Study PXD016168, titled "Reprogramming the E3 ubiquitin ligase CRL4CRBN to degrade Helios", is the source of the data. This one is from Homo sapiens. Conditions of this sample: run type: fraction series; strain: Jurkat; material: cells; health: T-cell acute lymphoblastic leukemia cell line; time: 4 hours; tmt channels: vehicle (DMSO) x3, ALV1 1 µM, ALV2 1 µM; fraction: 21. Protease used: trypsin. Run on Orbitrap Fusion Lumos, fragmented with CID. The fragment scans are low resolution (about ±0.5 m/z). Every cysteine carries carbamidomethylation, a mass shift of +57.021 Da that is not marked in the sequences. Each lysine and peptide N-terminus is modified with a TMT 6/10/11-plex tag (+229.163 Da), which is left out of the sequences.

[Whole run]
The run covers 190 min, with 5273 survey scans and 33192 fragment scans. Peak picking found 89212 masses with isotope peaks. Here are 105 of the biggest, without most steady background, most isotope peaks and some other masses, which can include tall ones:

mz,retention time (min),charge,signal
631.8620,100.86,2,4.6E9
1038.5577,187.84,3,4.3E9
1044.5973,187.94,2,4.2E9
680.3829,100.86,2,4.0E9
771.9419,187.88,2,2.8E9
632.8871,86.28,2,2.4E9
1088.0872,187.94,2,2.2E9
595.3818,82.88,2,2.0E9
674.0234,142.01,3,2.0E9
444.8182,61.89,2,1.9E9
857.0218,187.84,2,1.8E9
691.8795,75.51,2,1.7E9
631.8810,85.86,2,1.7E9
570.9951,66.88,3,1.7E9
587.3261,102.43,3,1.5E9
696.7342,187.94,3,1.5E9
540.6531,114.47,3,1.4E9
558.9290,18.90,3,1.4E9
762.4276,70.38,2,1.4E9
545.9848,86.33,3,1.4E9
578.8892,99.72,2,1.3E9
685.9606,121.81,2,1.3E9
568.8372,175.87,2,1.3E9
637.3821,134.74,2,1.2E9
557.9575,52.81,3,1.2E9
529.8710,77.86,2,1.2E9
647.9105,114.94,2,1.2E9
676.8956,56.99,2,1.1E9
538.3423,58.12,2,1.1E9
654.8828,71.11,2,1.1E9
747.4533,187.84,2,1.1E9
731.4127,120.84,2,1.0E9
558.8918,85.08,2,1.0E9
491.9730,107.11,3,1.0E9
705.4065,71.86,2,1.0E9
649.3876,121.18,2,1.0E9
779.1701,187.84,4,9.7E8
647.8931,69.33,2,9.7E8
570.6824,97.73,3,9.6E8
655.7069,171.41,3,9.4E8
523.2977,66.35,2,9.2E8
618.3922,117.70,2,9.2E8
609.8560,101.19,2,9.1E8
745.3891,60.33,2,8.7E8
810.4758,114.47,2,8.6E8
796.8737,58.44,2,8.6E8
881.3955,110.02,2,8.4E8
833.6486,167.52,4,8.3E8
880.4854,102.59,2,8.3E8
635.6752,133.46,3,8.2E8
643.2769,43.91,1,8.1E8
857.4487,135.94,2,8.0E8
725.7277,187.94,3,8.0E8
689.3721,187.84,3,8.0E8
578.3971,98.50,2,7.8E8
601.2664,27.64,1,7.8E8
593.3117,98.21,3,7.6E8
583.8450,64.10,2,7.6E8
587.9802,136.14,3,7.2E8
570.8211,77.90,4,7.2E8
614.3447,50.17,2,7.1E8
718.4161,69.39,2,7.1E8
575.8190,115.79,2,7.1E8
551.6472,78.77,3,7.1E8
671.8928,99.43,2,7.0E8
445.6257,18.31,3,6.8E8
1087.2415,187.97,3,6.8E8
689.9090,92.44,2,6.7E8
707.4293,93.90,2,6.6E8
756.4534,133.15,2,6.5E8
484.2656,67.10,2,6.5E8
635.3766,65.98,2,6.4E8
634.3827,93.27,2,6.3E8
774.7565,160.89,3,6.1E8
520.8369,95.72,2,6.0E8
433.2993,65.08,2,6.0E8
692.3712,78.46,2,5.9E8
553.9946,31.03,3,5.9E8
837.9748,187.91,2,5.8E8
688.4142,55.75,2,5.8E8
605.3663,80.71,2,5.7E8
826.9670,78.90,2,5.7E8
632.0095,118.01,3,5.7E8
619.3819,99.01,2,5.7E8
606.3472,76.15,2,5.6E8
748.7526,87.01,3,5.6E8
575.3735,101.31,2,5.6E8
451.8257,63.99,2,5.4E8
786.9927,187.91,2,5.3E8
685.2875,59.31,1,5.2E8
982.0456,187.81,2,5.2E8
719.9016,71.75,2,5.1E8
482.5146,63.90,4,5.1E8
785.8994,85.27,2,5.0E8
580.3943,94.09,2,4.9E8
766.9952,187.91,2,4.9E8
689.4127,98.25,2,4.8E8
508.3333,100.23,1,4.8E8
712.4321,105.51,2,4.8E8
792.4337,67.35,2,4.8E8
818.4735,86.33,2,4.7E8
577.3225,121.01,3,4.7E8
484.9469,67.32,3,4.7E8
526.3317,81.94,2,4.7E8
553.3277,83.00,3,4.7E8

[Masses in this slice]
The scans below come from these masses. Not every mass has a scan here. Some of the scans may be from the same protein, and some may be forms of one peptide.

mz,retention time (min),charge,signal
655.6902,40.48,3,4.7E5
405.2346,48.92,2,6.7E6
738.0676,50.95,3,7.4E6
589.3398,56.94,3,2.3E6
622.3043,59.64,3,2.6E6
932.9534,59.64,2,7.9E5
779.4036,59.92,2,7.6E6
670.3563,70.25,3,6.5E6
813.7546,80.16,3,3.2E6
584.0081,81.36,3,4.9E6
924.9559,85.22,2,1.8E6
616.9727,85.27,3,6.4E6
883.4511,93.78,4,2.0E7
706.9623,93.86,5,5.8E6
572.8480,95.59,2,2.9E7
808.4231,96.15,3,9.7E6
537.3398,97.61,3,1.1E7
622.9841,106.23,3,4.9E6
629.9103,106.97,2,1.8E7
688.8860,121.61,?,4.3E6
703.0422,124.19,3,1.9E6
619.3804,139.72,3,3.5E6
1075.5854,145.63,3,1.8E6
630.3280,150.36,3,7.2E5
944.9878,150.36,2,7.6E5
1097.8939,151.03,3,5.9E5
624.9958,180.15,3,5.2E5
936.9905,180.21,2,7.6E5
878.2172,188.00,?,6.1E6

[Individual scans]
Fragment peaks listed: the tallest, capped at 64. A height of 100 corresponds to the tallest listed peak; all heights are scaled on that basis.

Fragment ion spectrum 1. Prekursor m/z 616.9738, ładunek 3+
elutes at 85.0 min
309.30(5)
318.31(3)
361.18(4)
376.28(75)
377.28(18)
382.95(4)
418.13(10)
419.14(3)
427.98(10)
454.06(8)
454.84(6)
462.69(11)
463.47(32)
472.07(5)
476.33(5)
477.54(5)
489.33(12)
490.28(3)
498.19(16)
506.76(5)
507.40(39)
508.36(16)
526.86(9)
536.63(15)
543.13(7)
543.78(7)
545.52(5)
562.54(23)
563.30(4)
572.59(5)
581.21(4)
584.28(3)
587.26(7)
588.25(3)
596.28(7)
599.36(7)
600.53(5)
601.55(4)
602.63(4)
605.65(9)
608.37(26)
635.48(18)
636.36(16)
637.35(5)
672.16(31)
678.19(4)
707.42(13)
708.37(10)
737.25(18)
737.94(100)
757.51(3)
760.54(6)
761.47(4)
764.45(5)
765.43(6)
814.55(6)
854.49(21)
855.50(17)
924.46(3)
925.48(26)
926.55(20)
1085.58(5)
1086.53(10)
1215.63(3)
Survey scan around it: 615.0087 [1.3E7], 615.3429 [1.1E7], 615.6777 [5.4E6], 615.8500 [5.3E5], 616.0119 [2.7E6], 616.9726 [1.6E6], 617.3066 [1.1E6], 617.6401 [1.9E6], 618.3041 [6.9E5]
Interpreted peaks:
376.28 → y(1)+ +K
507.40 → y(2)+ +M
635.48 → y(3)+ +Q
318.31 → y(3)++
764.45 → y(4)+ +E
382.95 → y(4)++
924.46 → y(5)+ +C
462.69 → y(5)++
498.19 → y(6)++ +A
707.42 → b(4)+
854.49 → b(5)+ +F
427.98 → b(5)++
925.48 → b(6)+ +A
463.47 → b(6)++
1085.58 → b(7)+ +C
672.16 → b(9)++ +EQ
489.33 → y(2)-H2O+ or y(6)-H2O++
737.25 → b(10)++ or y(10)-H2O++
377.28 → y(1)+ iso1
508.36 → y(2)+ iso1
Rank 1: QDYAFACEQMK 0.99
From: Leukocyte receptor cluster member 8 (LENG8, Q96PV6)

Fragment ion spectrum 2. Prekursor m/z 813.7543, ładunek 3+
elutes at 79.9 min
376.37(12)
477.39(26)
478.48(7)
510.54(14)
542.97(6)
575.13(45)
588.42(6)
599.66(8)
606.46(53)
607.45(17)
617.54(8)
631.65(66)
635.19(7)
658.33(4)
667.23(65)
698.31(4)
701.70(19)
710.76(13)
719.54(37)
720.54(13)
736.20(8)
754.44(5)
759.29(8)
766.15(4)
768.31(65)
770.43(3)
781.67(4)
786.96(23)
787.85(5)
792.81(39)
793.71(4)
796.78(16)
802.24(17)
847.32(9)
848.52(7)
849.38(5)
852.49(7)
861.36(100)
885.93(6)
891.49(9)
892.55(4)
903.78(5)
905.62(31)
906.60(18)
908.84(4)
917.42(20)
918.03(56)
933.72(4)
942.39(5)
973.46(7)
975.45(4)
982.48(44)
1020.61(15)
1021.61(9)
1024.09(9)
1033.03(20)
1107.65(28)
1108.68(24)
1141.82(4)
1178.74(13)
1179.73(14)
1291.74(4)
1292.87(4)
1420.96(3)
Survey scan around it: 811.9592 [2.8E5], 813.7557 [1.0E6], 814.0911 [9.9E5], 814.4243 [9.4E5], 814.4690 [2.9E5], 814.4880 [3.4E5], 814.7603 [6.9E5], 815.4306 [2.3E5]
Interpreted peaks:
376.37 → y(1)+ +K
477.39 → y(2)+ +T
606.46 → y(3)+ +E
719.54 → y(4)+ +I
905.62 → y(6)+ +GE
1020.61 → y(7)+ +D
1107.65 → y(8)+ +S
1178.74 → y(9)+ +A
1291.74 → y(10)+ +L
1420.96 → y(11)+ +E
754.44 → b(4)+
891.49 → b(5)+ +H
510.54 → b(6)++ +Q
575.13 → b(7)++ +E
631.65 → b(8)++ +L
667.23 → b(9)++ +A
768.31 → b(11)++ +SD
796.78 → b(12)++ +G
861.36 → b(13)++ +E
917.42 → b(14)++ +I
588.42 → y(3)-H2O+
766.15 → y(12)-H2O++
710.76 → b(10)++ or y(11)++
478.48 → y(2)+ iso1
607.45 → y(3)+ iso1
720.54 → y(4)+ iso1
892.55 → b(5)+ iso1
906.60 → y(6)+ iso1
1021.61 → y(7)+ iso1
1108.68 → y(8)+ iso1
1292.87 → y(10)+ iso1
Rank 1: YM(ox)LTHQELASDGEIETK 0.99
From: Kinesin-like protein KIF23 (KIF23, Q02241)

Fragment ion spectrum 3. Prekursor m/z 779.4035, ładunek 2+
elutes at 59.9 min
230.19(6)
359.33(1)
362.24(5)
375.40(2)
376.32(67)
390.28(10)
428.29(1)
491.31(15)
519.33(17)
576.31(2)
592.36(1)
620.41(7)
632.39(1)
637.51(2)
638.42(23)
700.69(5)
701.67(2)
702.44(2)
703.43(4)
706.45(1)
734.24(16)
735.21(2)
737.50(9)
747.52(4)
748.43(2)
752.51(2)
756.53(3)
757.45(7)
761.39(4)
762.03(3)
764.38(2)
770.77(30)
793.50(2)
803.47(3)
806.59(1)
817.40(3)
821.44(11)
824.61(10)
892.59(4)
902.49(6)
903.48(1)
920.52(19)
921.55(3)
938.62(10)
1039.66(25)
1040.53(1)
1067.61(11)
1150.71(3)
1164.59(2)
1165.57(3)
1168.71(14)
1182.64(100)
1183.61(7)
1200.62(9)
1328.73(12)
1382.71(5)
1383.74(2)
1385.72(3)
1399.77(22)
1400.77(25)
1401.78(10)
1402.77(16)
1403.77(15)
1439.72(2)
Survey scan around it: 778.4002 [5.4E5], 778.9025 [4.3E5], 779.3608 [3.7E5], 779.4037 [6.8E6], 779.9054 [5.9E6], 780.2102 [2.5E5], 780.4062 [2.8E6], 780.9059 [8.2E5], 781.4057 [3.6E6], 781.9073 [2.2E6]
Interpreted peaks:
376.32 → y(1)+ +K
638.42 → y(3)+ +FD
737.50 → y(4)+ +V
824.61 → y(5)+ +S
938.62 → y(6)+ +N
1039.66 → y(7)+ +T
1168.71 → y(8)+ +E
390.28 → b(1)+ +C
519.33 → b(2)+ +E
821.44 → b(5)+ +TNS
920.52 → b(6)+ +V
1067.61 → b(7)+ +F
1182.64 → b(8)+ +D
806.59 → y(5)-H2O+
1150.71 → y(8)-H2O+
803.47 → b(5)-H2O+
902.49 → b(6)-H2O+
1164.59 → b(8)-H2O+
1165.57 → b(8)-NH3+
362.24 → a(1)+
592.36 → a(3)+
892.59 → a(6)+
491.31 → a(2)+ or y(2)+
770.77 → p-H2O++
1040.53 → y(7)+ iso1
1183.61 → b(8)+ iso1
Rank 1: CETNSVFDK 0.99
From: Cilia- and flagella-associated protein 97 (CFAP97, Q9P2B7)

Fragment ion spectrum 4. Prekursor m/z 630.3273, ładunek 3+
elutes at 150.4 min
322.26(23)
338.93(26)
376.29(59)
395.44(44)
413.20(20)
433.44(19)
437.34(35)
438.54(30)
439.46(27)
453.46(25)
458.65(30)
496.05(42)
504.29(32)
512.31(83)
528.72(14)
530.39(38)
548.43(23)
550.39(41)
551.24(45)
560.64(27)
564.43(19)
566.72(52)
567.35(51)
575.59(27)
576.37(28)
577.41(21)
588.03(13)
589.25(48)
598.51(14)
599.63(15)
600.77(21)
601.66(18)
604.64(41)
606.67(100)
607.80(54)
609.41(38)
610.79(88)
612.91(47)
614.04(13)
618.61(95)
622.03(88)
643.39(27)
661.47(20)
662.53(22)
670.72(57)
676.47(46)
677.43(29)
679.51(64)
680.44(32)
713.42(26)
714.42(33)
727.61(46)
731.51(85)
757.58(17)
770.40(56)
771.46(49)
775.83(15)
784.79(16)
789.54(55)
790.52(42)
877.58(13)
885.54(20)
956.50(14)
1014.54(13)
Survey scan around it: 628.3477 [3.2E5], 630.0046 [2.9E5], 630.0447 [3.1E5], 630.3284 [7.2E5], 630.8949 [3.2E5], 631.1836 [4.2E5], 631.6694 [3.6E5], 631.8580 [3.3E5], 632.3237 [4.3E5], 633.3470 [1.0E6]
Interpreted peaks:
322.26 → y(2)+ +FR
437.34 → y(3)+ +D
550.39 → y(4)+ +I
713.42 → y(5)+ +Y
770.40 → y(6)+ +G
956.50 → y(8)+ +GE
676.47 → b(4)+
789.54 → b(5)+ +I
496.05 → b(8)++ +SGG
560.64 → b(9)++ +E
589.25 → b(10)++ +G
670.72 → b(11)++ +Y
784.79 → b(13)++ +ID
598.51 → y(11)-H2O++
661.47 → b(11)-H2O++
Rank 1: SM(ox)LVISGGEGYIDFR 0.90
From: C-Jun-amino-terminal kinase-interacting protein 4 (SPAG9, O60271)

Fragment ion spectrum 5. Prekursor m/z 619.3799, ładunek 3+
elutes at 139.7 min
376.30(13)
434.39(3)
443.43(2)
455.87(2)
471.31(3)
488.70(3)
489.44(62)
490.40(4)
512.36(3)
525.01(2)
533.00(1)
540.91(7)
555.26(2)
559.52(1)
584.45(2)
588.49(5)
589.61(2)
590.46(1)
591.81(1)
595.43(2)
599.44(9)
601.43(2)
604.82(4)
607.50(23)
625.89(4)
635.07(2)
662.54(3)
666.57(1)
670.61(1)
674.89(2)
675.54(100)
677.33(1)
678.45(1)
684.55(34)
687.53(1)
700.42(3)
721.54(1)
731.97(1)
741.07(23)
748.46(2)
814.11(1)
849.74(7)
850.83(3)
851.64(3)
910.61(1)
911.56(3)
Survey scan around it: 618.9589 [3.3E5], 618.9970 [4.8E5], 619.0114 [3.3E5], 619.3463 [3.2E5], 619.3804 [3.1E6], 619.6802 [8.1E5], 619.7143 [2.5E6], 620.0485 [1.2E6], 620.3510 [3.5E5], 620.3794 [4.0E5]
Interpreted peaks:
376.30 → y(1)+ +K
489.44 → y(2)+ +I
588.49 → y(3)+ +V
471.31 → b(3)+ +AAV
455.87 → b(7)++
512.36 → b(8)++ +L
540.91 → b(9)++ +G
635.07 → b(11)++ +ST
684.55 → b(12)++ +V
741.07 → b(13)++ +I
625.89 → b(11)-H2O++
675.54 → b(12)-H2O++
443.43 → a(3)+
490.40 → y(2)+ iso1
589.61 → y(3)+ iso1
Rank 1: AAVPVQDLGSTVIK 0.90
From: Acetyl-CoA acetyltransferase, cytosolic (ACAT2, Q9BWD1)

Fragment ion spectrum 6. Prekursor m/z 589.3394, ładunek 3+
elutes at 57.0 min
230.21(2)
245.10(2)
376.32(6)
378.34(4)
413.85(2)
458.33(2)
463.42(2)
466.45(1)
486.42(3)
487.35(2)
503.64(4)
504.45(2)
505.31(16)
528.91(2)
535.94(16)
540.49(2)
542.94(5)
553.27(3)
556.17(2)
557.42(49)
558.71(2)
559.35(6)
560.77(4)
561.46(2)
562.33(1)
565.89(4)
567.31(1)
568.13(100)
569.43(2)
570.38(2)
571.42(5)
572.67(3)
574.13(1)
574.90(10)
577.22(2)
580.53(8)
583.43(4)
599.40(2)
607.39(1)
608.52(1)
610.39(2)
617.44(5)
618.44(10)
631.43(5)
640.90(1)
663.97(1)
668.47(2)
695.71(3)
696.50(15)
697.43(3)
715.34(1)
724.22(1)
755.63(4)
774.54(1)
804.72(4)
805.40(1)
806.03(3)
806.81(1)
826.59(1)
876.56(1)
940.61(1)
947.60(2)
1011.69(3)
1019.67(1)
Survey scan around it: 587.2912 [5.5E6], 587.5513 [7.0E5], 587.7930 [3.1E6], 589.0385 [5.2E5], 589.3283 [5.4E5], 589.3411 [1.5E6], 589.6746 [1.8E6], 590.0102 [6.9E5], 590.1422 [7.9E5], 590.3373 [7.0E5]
Interpreted peaks:
376.32 → y(1)+ +K
505.31 → y(2)+ +E
618.44 → y(3)+ +I
755.63 → y(4)+ +H
378.34 → y(4)++
535.94 → y(7)++ +PM(ox)A
486.42 → b(3)+ +GQA
696.50 → b(5)+ +PL
940.61 → b(7)+ +PM(ox)
1011.69 → b(8)+ +A
574.90 → b(9)++ +H
631.43 → b(10)++ +I
565.89 → b(9)-H2O++
697.43 → b(5)+ iso1
Rank 1: GQAPLPM(ox)AHIEK 0.99
From: Coiled-coil and C2 domain-containing protein 1B (CC2D1B, Q5T0F9)

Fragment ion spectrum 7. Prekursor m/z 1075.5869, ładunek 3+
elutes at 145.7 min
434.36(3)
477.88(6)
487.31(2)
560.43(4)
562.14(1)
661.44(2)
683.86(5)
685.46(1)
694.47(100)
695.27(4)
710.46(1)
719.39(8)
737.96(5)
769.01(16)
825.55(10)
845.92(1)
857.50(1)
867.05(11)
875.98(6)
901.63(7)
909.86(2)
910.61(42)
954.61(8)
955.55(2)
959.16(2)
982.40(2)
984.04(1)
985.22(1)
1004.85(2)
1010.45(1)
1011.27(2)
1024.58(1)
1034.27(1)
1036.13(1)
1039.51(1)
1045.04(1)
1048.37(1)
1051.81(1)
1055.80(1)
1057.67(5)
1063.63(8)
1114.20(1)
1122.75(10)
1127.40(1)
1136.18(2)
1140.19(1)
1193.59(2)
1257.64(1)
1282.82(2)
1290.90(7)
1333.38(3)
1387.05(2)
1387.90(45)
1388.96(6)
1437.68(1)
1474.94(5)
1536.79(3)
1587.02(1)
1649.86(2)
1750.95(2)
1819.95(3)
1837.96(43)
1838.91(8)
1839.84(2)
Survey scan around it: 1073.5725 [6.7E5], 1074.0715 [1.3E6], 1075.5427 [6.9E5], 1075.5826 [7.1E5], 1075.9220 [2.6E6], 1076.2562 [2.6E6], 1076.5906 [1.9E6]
Interpreted peaks:
560.43 → y(3)+ +PSK
661.44 → y(4)+ +T
954.61 → y(7)+ +PPV
477.88 → y(7)++
1122.75 → y(9)+ +PA
1290.90 → y(11)+ +PA
1387.90 → y(12)+ +P
694.47 → y(12)++
1474.94 → y(13)+ +S
737.96 → y(13)++
487.31 → b(2)+ +EQ
719.39 → b(12)++
1536.79 → b(13)+ +V
769.01 → b(13)++
1649.86 → b(14)+ +L
825.55 → b(14)++
1750.95 → b(15)+ +T
875.98 → b(15)++
1837.96 → b(16)+ +S
1333.38 → b(25)++
867.05 → b(15)-H2O++
1819.95 → b(16)-H2O+
910.61 → b(16)-H2O++
959.16 → b(17)-H2O++
955.55 → y(7)+ iso1
1388.96 → y(12)+ iso1
1838.91 → b(16)+ iso1
Rank 1: EQPPAETPTDAAVLTSPPAPAPPVTPSK 0.99
From: MAP7 domain-containing protein 1 (MAP7D1, Q3KQU3)

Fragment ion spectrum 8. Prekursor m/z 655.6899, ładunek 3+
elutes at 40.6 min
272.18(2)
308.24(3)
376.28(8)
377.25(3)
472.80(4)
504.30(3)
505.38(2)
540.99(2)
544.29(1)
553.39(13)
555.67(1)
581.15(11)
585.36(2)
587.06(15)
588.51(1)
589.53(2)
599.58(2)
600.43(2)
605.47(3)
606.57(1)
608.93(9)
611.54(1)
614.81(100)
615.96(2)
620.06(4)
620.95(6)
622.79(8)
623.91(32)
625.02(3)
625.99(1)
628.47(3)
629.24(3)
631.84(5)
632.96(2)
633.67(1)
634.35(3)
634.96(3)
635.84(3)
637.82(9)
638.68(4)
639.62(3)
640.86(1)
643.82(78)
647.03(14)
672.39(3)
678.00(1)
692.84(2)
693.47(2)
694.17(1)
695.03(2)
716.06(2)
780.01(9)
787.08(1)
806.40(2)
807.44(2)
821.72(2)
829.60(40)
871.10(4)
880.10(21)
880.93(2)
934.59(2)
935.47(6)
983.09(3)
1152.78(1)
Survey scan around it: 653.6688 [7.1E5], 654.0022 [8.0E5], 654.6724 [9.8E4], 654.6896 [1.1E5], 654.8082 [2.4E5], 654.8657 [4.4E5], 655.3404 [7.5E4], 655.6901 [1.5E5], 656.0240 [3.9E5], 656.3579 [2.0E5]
Interpreted peaks:
308.24 → y(3)+ +TTS
472.80 → b(4)++
585.36 → b(6)++ +PQ
629.24 → b(7)++ +S
716.06 → b(9)++ +SS
780.01 → b(10)++ +Q
880.10 → b(12)++ +VT
871.10 → b(12)-H2O++
829.60 → b(3)+ or b(11)++
Rank 1: KLEDPQSSSQVTTS 0.99
From: Thiamine transporter 1 (SLC19A2, O60779)

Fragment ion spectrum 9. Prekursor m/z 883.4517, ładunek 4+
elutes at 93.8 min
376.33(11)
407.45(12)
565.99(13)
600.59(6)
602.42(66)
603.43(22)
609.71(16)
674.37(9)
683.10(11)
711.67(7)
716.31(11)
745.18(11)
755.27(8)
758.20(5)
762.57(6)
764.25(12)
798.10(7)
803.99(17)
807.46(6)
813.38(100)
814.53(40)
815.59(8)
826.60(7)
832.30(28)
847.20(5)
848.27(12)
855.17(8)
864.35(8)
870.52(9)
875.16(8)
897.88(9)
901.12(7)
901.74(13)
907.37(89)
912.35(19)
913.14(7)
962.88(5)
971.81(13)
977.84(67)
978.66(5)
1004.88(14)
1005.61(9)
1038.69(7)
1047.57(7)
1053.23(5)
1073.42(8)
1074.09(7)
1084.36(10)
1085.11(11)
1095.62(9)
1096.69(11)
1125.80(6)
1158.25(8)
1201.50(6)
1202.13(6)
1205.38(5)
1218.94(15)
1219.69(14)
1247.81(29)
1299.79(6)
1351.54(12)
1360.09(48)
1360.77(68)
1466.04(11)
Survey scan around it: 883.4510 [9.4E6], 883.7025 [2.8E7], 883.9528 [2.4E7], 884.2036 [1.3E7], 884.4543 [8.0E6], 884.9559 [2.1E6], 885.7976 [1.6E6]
Interpreted peaks:
376.33 → y(1)+ +K
602.42 → y(3)+ +PE
716.31 → y(4)+ +N
813.38 → y(5)+ +P
407.45 → y(5)++
1038.69 → y(7)+ +PQ
1095.62 → y(8)+ +G
1299.79 → y(10)+ +GF
762.57 → y(12)++ +HS
826.60 → y(13)++ +Q
855.17 → y(14)++ +G
1084.36 → y(19)++
1201.50 → y(21)++ +SF
901.74 → b(6)+
565.99 → b(8)++ +TQ
609.71 → b(9)++ +S
683.10 → b(10)++ +F
711.67 → b(11)++ +G
912.35 → b(15)++
1004.88 → b(17)++ +GQ
1073.42 → b(18)++ +H
1218.94 → b(21)++ +SGF
1360.09 → b(24)++ +GPQ
603.43 → y(3)+ iso1
814.53 → y(5)+ iso1
Rank 1: RPFAVTTQSFGSNAEGQHSGFGPQPNPEK 0.99
From: Leukocyte receptor cluster member 8 (LENG8, Q96PV6)

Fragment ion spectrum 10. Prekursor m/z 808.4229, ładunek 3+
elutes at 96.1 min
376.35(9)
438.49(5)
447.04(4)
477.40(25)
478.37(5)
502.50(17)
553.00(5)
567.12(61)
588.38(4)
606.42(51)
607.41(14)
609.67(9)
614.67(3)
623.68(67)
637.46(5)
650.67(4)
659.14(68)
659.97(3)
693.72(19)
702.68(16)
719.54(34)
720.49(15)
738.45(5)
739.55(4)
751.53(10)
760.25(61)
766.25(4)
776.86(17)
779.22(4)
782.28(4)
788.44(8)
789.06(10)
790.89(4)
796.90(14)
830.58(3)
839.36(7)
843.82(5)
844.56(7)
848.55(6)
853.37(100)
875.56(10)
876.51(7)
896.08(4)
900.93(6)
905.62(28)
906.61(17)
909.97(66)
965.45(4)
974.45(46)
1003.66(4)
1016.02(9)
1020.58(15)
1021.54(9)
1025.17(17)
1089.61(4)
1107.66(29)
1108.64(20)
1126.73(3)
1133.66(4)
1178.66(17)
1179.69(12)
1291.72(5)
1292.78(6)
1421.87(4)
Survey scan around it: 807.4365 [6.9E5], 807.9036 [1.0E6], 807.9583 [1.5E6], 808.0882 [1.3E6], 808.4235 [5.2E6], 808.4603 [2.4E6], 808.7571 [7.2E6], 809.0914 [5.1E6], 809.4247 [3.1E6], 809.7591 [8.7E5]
Against scan 2, this peptide measures about 15.99 Da lighter. Recurring here: that scan's y(2)+, y(3)+, y(4)+, y(6)+, y(7)+, y(8)+, y(9)+ and y(10)+. Shifted by that mass, divided by the ion's charge: that scan's b(4)+ to 738.45, b(5)+ to 875.56, b(6)++ to 502.50, b(7)++ to 567.12, b(8)++ to 623.68.
Interpreted peaks:
376.35 → y(1)+ +K
477.40 → y(2)+ +T
606.42 → y(3)+ +E
719.54 → y(4)+ +I
848.55 → y(5)+ +E
905.62 → y(6)+ +G
1020.58 → y(7)+ +D
1107.66 → y(8)+ +S
1178.66 → y(9)+ +A
1291.72 → y(10)+ +L
637.46 → b(3)+ +YML
738.45 → b(4)+ +T
875.56 → b(5)+ +H
438.49 → b(5)++
502.50 → b(6)++ +Q
567.12 → b(7)++ +E
623.68 → b(8)++ +L
659.14 → b(9)++ +A
702.68 → b(10)++ +S
760.25 → b(11)++ +D
788.44 → b(12)++ +G
853.37 → b(13)++ +E
974.45 → b(15)++ +IE
588.38 → y(3)-H2O+
830.58 → y(5)-H2O+
1089.61 → y(8)-H2O+
478.37 → y(2)+ iso1
607.41 → y(3)+ iso1
876.51 → b(5)+ iso1
906.61 → y(6)+ iso1
1021.54 → y(7)+ iso1
1108.64 → y(8)+ iso1
1179.69 → y(9)+ iso1
Rank 1: YMLTHQELASDGEIETK 0.99
From: Kinesin-like protein KIF23 (KIF23, Q02241)

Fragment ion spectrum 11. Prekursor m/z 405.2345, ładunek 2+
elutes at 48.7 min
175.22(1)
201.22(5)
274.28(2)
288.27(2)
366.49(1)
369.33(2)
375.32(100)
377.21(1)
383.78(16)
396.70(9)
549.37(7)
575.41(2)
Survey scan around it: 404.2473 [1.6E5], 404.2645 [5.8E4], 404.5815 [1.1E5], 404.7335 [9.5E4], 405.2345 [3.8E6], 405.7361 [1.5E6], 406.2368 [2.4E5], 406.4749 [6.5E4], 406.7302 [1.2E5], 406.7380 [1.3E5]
Interpreted peaks: no ion series assigned
Rank 1: none found

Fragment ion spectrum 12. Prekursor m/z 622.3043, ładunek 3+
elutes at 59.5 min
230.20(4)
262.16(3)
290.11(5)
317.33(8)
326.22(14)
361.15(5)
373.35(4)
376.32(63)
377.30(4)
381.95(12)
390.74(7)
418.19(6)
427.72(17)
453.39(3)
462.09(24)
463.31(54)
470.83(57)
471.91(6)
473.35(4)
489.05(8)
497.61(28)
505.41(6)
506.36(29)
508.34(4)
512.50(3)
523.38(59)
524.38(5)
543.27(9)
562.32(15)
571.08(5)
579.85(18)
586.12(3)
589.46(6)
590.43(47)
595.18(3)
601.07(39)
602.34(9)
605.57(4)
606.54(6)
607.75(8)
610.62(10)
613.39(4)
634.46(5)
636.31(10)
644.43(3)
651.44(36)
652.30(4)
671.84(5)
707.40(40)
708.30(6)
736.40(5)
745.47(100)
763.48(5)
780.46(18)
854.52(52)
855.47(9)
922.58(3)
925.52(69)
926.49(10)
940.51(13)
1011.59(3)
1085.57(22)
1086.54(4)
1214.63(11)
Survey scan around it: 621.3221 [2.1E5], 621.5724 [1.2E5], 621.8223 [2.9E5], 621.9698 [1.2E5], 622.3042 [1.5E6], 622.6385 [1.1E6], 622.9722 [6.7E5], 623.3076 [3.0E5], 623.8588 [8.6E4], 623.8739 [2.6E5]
Compared with scan 1, this peptide measures about 15.99 Da heavier. Recurring here: scan 1's b(4)+, b(5)+, b(5)++, b(6)+, b(6)++, b(7)+, b(9)++ and y(1)+. Shifted by that mass, divided by the ion's charge: scan 1's y(2)+ to 523.38, y(3)+ to 651.44, y(3)++ to 326.22, y(4)+ to 780.46, y(4)++ to 390.74.
Interpreted peaks:
376.32 → y(1)+ +K
523.38 → y(2)+ +M(ox)
651.44 → y(3)+ +Q
326.22 → y(3)++
780.46 → y(4)+ +E
390.74 → y(4)++
940.51 → y(5)+ +C
470.83 → y(5)++
1011.59 → y(6)+ +A
579.85 → y(7)++ +F
473.35 → b(2)+ +QD
636.31 → b(3)+ +Y
707.40 → b(4)+ +A
854.52 → b(5)+ +F
427.72 → b(5)++
925.52 → b(6)+ +A
463.31 → b(6)++
1085.57 → b(7)+ +C
543.27 → b(7)++
1214.63 → b(8)+ +E
607.75 → b(8)++
671.84 → b(9)++ +Q
745.47 → b(10)++ +M(ox)
505.41 → y(2)-H2O+
634.46 → y(3)-NH3+
763.48 → y(4)-NH3+
736.40 → b(10)-H2O++
506.36 → y(6)++ or y(2)-NH3+
377.30 → y(1)+ iso1
524.38 → y(2)+ iso1
652.30 → y(3)+ iso1
708.30 → b(4)+ iso1
855.47 → b(5)+ iso1
926.49 → b(6)+ iso1
1086.54 → b(7)+ iso1
Rank 1: QDYAFACEQM(ox)K 0.99
From: Leukocyte receptor cluster member 8 (LENG8, Q96PV6)

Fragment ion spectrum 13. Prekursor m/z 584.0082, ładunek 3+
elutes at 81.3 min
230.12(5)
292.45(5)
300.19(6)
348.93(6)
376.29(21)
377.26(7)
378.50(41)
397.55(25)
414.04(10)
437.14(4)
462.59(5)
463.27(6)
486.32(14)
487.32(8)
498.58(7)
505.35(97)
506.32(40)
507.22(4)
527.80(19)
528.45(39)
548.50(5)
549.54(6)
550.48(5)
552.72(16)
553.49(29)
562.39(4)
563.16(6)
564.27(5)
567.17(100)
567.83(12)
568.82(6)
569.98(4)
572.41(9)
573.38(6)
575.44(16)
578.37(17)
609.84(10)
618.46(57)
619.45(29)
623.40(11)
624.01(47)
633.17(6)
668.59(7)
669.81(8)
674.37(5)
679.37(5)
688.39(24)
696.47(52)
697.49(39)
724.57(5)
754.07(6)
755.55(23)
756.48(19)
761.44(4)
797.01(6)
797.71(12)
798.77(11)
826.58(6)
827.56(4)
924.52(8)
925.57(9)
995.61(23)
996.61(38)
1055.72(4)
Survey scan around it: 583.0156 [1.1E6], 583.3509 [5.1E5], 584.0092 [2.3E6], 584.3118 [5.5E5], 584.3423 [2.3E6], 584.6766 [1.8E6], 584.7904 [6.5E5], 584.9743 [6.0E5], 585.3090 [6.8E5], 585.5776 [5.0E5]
Against scan 6, this peptide measures about 15.99 Da lighter. Shared peaks include that scan's b(3)+, b(5)+, y(1)+, y(2)+, y(3)+, y(4)+ and y(4)++. Shifted by that mass, divided by the ion's charge: that scan's b(7)+ to 924.52, b(8)+ to 995.61, b(9)++ to 567.17, b(10)++ to 623.40, y(7)++ to 527.80.
Interpreted peaks:
376.29 → y(1)+ +K
505.35 → y(2)+ +E
618.46 → y(3)+ +I
755.55 → y(4)+ +H
378.50 → y(4)++
826.58 → y(5)+ +A
414.04 → y(5)++
527.80 → y(7)++ +PM
486.32 → b(3)+ +GQA
696.47 → b(5)+ +PL
397.55 → b(6)++ +P
924.52 → b(7)+ +M
995.61 → b(8)+ +A
567.17 → b(9)++ +H
623.40 → b(10)++ +I
575.44 → y(8)-H2O++
578.37 → p-H2O+++
377.26 → y(1)+ iso1
506.32 → y(2)+ iso1
619.45 → y(3)+ iso1
Rank 1: GQAPLPMAHIEK 0.99
From: Coiled-coil and C2 domain-containing protein 1B (CC2D1B, Q5T0F9)

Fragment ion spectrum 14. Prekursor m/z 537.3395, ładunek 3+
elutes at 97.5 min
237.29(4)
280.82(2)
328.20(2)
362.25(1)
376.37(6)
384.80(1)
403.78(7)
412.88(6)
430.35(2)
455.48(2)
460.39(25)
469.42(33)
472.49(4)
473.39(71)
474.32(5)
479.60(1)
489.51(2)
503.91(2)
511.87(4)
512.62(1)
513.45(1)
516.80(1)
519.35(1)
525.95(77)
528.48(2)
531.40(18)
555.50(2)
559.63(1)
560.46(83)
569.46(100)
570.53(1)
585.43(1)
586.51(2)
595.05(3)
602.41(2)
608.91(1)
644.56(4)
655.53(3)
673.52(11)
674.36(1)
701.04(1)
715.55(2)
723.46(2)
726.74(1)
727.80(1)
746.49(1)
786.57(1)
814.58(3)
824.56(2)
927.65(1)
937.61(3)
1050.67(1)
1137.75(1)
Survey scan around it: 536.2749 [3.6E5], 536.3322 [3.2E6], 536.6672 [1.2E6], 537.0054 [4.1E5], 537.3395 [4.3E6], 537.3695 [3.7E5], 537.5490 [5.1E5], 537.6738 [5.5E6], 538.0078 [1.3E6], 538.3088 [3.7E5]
Interpreted peaks:
376.37 → y(1)+ +K
473.39 → y(2)+ +P
237.29 → y(2)++
560.46 → y(3)+ +S
280.82 → y(3)++
673.52 → y(4)+ +L
786.57 → y(5)+ +L
723.46 → b(5)+
824.56 → b(6)+ +T
412.88 → b(6)++
937.61 → b(7)+ +L
469.42 → b(7)++
1050.67 → b(8)+ +L
525.95 → b(8)++
1137.75 → b(9)+ +S
569.46 → b(9)++
655.53 → y(4)-H2O+
403.78 → b(6)-H2O++
460.39 → b(7)-H2O++
531.40 → p-H2O+++
474.32 → y(2)+ iso1
674.36 → y(4)+ iso1
Rank 1: HVSGITLLSPK 0.99
From: Cilia- and flagella-associated protein 97 (CFAP97, Q9P2B7)

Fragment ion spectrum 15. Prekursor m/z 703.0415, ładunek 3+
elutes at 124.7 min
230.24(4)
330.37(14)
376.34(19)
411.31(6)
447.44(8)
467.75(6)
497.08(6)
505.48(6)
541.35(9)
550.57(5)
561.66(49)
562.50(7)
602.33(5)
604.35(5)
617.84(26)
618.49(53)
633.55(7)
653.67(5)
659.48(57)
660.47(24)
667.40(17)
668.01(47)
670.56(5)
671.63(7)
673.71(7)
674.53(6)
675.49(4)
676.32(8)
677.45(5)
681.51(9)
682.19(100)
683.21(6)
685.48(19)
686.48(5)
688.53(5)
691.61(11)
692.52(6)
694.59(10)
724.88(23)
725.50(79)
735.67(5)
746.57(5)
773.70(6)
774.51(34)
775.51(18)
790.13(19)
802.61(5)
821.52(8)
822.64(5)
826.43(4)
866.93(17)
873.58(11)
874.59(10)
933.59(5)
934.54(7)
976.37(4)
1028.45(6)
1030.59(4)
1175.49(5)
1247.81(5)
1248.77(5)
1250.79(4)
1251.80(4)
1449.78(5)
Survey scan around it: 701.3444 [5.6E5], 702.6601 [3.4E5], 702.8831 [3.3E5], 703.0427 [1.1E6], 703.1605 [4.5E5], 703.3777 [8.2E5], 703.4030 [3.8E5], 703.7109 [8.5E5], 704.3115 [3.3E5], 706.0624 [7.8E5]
Interpreted peaks:
376.34 → y(1)+ +K
505.48 → y(2)+ +E
659.48 → y(4)+ +PG
330.37 → y(4)++
774.51 → y(5)+ +D
873.58 → y(6)+ +V
447.44 → b(5)++
497.08 → b(6)++ +V
561.66 → b(7)++ +E
617.84 → b(8)++ +I
667.40 → b(9)++ +V
724.88 → b(10)++ +D
773.70 → b(11)++ +P
660.47 → y(4)+ iso1
775.51 → y(5)+ iso1
Rank 1: SHYFEVEIVDPGEK 0.99
From: SPRY domain-containing protein 3 (SPRYD3, Q8NCJ5)

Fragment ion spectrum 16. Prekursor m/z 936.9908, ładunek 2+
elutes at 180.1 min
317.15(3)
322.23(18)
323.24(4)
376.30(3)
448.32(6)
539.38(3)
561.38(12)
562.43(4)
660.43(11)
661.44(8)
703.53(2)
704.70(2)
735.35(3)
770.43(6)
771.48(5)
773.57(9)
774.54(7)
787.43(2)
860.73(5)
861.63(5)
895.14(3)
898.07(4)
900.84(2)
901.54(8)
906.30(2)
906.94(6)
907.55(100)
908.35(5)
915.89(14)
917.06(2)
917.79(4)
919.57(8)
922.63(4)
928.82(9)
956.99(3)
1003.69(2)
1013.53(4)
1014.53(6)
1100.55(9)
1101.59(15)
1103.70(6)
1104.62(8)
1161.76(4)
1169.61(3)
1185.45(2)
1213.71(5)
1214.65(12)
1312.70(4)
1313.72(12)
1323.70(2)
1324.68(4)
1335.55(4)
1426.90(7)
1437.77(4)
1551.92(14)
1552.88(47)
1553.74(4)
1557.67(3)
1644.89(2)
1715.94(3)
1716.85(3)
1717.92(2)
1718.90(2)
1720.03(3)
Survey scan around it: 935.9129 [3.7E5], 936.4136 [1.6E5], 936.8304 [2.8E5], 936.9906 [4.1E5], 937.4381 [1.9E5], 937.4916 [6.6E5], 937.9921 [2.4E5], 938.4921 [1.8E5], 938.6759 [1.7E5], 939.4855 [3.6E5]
Compared with scan 4, the neutral mass is about 15.99 Da lighter. Recurring here: scan 4's y(2)+ and y(6)+. Moved by the same mass: scan 4's b(4)+ to 660.43, b(5)+ to 773.57.
Interpreted peaks:
322.23 → y(2)+ +FR
770.43 → y(6)+
1013.53 → y(9)+ +GGE
1100.55 → y(10)+ +S
1213.71 → y(11)+ +I
1312.70 → y(12)+ +V
317.15 → b(1)+ +S
448.32 → b(2)+ +M
561.38 → b(3)+ +L
660.43 → b(4)+ +V
773.57 → b(5)+ +I
1103.70 → b(9)+
1323.70 → b(11)+ +GY
1551.92 → b(13)+ +ID
928.82 → p-NH3++
562.43 → b(3)+ iso1
Rank 1: SMLVISGGEGYIDFR 0.99
From: C-Jun-amino-terminal kinase-interacting protein 4 (SPAG9, O60271)

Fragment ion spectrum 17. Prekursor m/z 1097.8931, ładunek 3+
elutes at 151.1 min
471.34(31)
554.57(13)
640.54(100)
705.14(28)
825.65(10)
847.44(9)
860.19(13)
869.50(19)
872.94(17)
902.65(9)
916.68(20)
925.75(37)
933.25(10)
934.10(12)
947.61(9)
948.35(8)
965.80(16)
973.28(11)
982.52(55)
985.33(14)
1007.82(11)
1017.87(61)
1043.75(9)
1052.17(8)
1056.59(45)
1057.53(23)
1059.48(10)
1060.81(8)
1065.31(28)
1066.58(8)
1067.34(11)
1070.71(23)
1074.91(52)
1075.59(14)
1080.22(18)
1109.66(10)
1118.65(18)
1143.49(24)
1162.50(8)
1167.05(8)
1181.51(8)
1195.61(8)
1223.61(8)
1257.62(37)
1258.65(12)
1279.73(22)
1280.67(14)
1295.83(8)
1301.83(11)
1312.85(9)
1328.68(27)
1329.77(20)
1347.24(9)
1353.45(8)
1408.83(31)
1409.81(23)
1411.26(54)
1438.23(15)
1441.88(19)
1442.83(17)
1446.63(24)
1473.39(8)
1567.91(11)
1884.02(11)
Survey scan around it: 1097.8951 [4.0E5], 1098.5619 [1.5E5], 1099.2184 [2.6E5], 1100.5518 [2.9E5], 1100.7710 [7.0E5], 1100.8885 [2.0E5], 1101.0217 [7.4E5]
Interpreted peaks:
471.34 → y(4)+
1056.59 → y(9)+
1143.49 → y(10)+ +S
1258.65 → y(11)+ +N(deam)
1884.02 → y(18)+
554.57 → b(5)++
1279.73 → b(7)+ +GD
640.54 → b(7)++
1408.83 → b(8)+ +E
705.14 → b(8)++
825.65 → b(11)++ +PGS
925.75 → b(13)++ +SL
982.52 → b(14)++ +L
1017.87 → b(15)++ +A
1074.91 → b(16)++ +N(deam)
1118.65 → b(17)++ +S
1167.05 → b(18)++ +P
1223.61 → b(19)++ +L
1411.26 → b(22)++ +MED
1446.63 → b(23)++ +A
1473.39 → y(25)-H2O++
916.68 → b(13)-H2O++
973.28 → b(14)-H2O++
1109.66 → b(17)-H2O++
1057.53 → y(9)+ iso1
1280.67 → b(7)+ iso1
1409.81 → b(8)+ iso1
Rank 1: VYKEEGDEPGSSLLAN(deam)SPLMEDAPQR 0.85
From: Small G protein signaling modulator 3 (SGSM3, Q96HU1)

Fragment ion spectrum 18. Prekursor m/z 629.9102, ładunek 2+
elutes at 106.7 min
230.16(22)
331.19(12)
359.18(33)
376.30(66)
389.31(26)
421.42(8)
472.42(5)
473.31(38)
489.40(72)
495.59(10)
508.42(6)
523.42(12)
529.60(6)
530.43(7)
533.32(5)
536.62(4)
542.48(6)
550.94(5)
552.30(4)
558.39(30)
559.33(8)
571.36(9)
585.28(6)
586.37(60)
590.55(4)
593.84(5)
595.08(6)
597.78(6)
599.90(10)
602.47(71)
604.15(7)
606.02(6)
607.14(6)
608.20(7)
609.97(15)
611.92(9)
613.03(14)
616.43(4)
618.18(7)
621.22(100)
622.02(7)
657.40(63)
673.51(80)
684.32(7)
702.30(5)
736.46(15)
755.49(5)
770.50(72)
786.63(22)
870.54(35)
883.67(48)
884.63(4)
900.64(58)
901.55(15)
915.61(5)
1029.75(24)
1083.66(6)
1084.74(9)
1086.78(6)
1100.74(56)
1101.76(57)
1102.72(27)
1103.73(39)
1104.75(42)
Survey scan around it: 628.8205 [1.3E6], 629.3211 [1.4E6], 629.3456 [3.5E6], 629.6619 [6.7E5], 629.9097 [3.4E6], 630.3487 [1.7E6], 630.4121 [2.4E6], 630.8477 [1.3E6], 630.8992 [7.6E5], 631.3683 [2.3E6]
Interpreted peaks:
376.30 → y(1)+ +K
489.40 → y(2)+ +L
602.47 → y(3)+ +L
673.51 → y(4)+ +A
786.63 → y(5)+ +L
900.64 → y(6)+ +N
359.18 → b(1)+ +E
473.31 → b(2)+ +N
586.37 → b(3)+ +L
657.40 → b(4)+ +A
770.50 → b(5)+ +L
883.67 → b(6)+ +L
472.42 → y(2)-NH3+
331.19 → a(1)+
558.39 → a(3)+
621.22 → p-H2O++
884.63 → b(6)+ iso1
901.55 → y(6)+ iso1
Rank 1: ENLALLK 0.99
From: Cilia- and flagella-associated protein 97 (CFAP97, Q9P2B7)

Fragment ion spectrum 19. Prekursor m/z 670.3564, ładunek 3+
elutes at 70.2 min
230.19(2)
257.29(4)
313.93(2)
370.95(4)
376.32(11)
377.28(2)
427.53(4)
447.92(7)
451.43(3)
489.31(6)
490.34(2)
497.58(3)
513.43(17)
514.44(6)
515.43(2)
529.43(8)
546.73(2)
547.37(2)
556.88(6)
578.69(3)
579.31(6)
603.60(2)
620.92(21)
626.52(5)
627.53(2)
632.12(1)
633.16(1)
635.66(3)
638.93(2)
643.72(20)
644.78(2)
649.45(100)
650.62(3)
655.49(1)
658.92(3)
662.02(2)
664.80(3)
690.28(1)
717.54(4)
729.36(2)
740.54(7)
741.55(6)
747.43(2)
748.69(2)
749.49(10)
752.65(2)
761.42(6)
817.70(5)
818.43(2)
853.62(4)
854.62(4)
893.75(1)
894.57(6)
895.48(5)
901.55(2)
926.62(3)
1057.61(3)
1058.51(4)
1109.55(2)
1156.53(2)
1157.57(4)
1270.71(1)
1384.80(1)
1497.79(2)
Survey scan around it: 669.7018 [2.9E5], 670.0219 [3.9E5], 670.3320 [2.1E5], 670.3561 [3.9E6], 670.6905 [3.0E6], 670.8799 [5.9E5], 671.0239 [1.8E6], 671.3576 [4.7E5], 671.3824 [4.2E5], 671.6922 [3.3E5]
Interpreted peaks:
376.32 → y(1)+ +K
513.43 → y(2)+ +H
257.29 → y(2)++
626.52 → y(3)+ +L
740.54 → y(4)+ +N
370.95 → y(4)++
853.62 → y(5)+ +I
427.53 → y(5)++
717.54 → y(11)++
818.43 → y(13)++ +DS
489.31 → b(3)+ +SGD
747.43 → b(7)+
894.57 → b(8)+ +M(ox)
447.92 → b(8)++
1057.61 → b(9)+ +Y
529.43 → b(9)++
1156.53 → b(10)+ +V
817.70 → b(14)++
377.28 → y(1)+ iso1
490.34 → b(3)+ iso1
514.44 → y(2)+ iso1
627.53 → y(3)+ iso1
Rank 1: SGDSGGGM(ox)YVINLHK 0.99
From: DNA-directed RNA polymerase III subunit RPC3 (POLR3C, Q9BUI4)

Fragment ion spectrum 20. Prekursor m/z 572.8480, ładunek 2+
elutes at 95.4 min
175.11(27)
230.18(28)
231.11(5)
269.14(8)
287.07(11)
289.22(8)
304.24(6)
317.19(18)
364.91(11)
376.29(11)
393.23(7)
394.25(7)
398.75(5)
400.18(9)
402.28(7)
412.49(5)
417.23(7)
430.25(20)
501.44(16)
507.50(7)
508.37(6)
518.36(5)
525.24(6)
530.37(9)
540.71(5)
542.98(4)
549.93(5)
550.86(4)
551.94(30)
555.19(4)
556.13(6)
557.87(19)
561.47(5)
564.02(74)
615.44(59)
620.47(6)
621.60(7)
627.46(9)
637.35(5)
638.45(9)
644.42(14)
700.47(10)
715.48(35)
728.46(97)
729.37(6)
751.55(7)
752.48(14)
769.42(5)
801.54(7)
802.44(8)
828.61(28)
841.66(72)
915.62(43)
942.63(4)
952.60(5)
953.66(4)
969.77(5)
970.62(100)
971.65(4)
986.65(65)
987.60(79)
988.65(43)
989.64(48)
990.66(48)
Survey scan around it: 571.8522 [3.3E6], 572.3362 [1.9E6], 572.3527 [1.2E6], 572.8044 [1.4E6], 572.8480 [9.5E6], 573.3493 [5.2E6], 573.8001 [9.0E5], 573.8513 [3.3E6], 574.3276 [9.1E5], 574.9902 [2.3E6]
Interpreted peaks:
175.11 → y(1)+ +R
304.24 → y(2)+ +E
417.23 → y(3)+ +I
530.37 → y(4)+ +L
644.42 → y(5)+ +N
715.48 → y(6)+ +A
828.61 → y(7)+ +I
317.19 → b(1)+ +S
430.25 → b(2)+ +I
501.44 → b(3)+ +A
615.44 → b(4)+ +N
728.46 → b(5)+ +L
841.66 → b(6)+ +I
970.62 → b(7)+ +E
400.18 → y(3)-NH3+
627.46 → y(5)-NH3+
952.60 → b(7)-H2O+
289.22 → a(1)+
402.28 → a(2)+
700.47 → a(5)+
942.63 → a(7)+
564.02 → p-H2O++
729.37 → b(5)+ iso1
971.65 → b(7)+ iso1
Rank 1: SIANLIER 0.99
From: DNA-directed RNA polymerase III subunit RPC3 (POLR3C, Q9BUI4)

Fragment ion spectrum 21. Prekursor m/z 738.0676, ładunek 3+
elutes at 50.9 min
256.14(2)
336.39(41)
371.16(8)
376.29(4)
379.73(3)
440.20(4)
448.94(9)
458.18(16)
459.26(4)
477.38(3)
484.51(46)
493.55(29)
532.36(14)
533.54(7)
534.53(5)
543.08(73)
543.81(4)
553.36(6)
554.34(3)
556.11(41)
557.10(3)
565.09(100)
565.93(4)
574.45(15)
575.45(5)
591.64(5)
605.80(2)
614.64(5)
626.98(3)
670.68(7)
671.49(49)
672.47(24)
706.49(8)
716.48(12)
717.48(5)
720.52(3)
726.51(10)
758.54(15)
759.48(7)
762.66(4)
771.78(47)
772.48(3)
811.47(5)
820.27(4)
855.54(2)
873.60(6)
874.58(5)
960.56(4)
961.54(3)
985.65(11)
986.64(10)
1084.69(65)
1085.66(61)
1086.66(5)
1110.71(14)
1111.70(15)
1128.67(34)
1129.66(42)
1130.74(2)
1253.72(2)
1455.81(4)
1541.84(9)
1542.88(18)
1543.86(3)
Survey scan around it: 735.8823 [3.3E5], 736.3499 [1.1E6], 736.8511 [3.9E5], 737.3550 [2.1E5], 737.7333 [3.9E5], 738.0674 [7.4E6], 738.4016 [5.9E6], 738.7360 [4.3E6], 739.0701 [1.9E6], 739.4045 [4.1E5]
Interpreted peaks:
477.38 → y(2)+ +TK
574.45 → y(3)+ +P
671.49 → y(4)+ +P
336.39 → y(4)++
758.54 → y(5)+ +S
379.73 → y(5)++
873.60 → y(6)+ +D
960.56 → y(7)+ +S
1128.67 → y(9)+ +PA
565.09 → y(9)++
614.64 → y(10)++ +V
532.36 → b(3)+ +SSQ
716.48 → b(5)+ +PS
985.65 → b(8)+ +PTA
493.55 → b(8)++
1084.69 → b(9)+ +V
543.08 → b(9)++
591.64 → b(10)++ +P
626.98 → b(11)++ +A
1541.84 → b(14)+ +SDS
771.78 → b(14)++
855.54 → y(6)-H2O+
1110.71 → y(9)-H2O+
1111.70 → y(9)-NH3+
556.11 → y(9)-H2O++
575.45 → y(3)+ iso1
672.47 → y(4)+ iso1
717.48 → b(5)+ iso1
759.48 → y(5)+ iso1
961.54 → y(7)+ iso1
Rank 1: SSQPSPTAVPASDSPPTK 0.99
From: MAP7 domain-containing protein 1 (MAP7D1, Q3KQU3)

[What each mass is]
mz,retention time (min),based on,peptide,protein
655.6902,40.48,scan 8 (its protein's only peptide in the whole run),KLEDPQSSSQVTTS,SLC19A2 (rests on one peptide)
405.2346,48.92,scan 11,unlabelled,-
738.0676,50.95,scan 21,SSQPSPTAVPASDSPPTK,MAP7D1
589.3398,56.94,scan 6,GQAPLPM(ox)AHIEK,CC2D1B
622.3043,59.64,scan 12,QDYAFACEQM(ox)K,LENG8
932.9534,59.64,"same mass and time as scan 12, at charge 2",QDYAFACEQM(ox)K,LENG8
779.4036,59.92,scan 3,CETNSVFDK,CFAP97
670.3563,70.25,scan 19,SGDSGGGM(ox)YVINLHK,POLR3C
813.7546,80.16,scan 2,YM(ox)LTHQELASDGEIETK,KIF23
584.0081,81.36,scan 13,GQAPLPMAHIEK,CC2D1B
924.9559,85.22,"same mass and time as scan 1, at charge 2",QDYAFACEQMK,LENG8
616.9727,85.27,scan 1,QDYAFACEQMK,LENG8
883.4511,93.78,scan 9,RPFAVTTQSFGSNAEGQHSGFGPQPNPEK,LENG8
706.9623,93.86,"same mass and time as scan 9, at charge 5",RPFAVTTQSFGSNAEGQHSGFGPQPNPEK,LENG8
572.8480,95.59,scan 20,SIANLIER,POLR3C
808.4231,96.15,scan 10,YMLTHQELASDGEIETK,KIF23
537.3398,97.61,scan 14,HVSGITLLSPK,CFAP97
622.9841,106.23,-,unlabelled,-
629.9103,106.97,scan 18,ENLALLK,CFAP97
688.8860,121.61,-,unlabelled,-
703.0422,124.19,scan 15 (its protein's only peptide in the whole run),SHYFEVEIVDPGEK,SPRYD3 (rests on one peptide)
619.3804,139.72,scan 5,AAVPVQDLGSTVIK,ACAT2
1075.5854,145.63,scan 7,EQPPAETPTDAAVLTSPPAPAPPVTPSK,MAP7D1
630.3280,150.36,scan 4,SM(ox)LVISGGEGYIDFR,SPAG9
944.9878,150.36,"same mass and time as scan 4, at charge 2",SM(ox)LVISGGEGYIDFR,SPAG9
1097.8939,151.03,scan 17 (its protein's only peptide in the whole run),VYKEEGDEPGSSLLAN(deam)SPLMEDAPQR,SGSM3 (rests on one peptide)
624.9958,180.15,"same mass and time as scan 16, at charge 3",SMLVISGGEGYIDFR,SPAG9
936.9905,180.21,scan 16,SMLVISGGEGYIDFR,SPAG9
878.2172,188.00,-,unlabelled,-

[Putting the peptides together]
- Scans 1, 9 and 12: 2 peptides of Leukocyte receptor cluster member 8 (LENG8, Q96PV6). These scans cover residues 241-269 and 594-604 of its 800 residues.
- Scans 3, 14 and 18: 3 peptides of Cilia- and flagella-associated protein 97 (CFAP97, Q9P2B7). These scans cover residues 27-35, 210-220 and 438-444 of its 532 residues.
- Scans 7 and 21: 2 peptides of MAP7 domain-containing protein 1 (MAP7D1, Q3KQU3). These scans cover residues 112-129 and 561-588 of its 841 residues.
- Scans 19 and 20: 2 peptides of DNA-directed RNA polymerase III subunit RPC3 (POLR3C, Q9BUI4). These scans cover residues 326-340 and 442-449 of its 534 residues.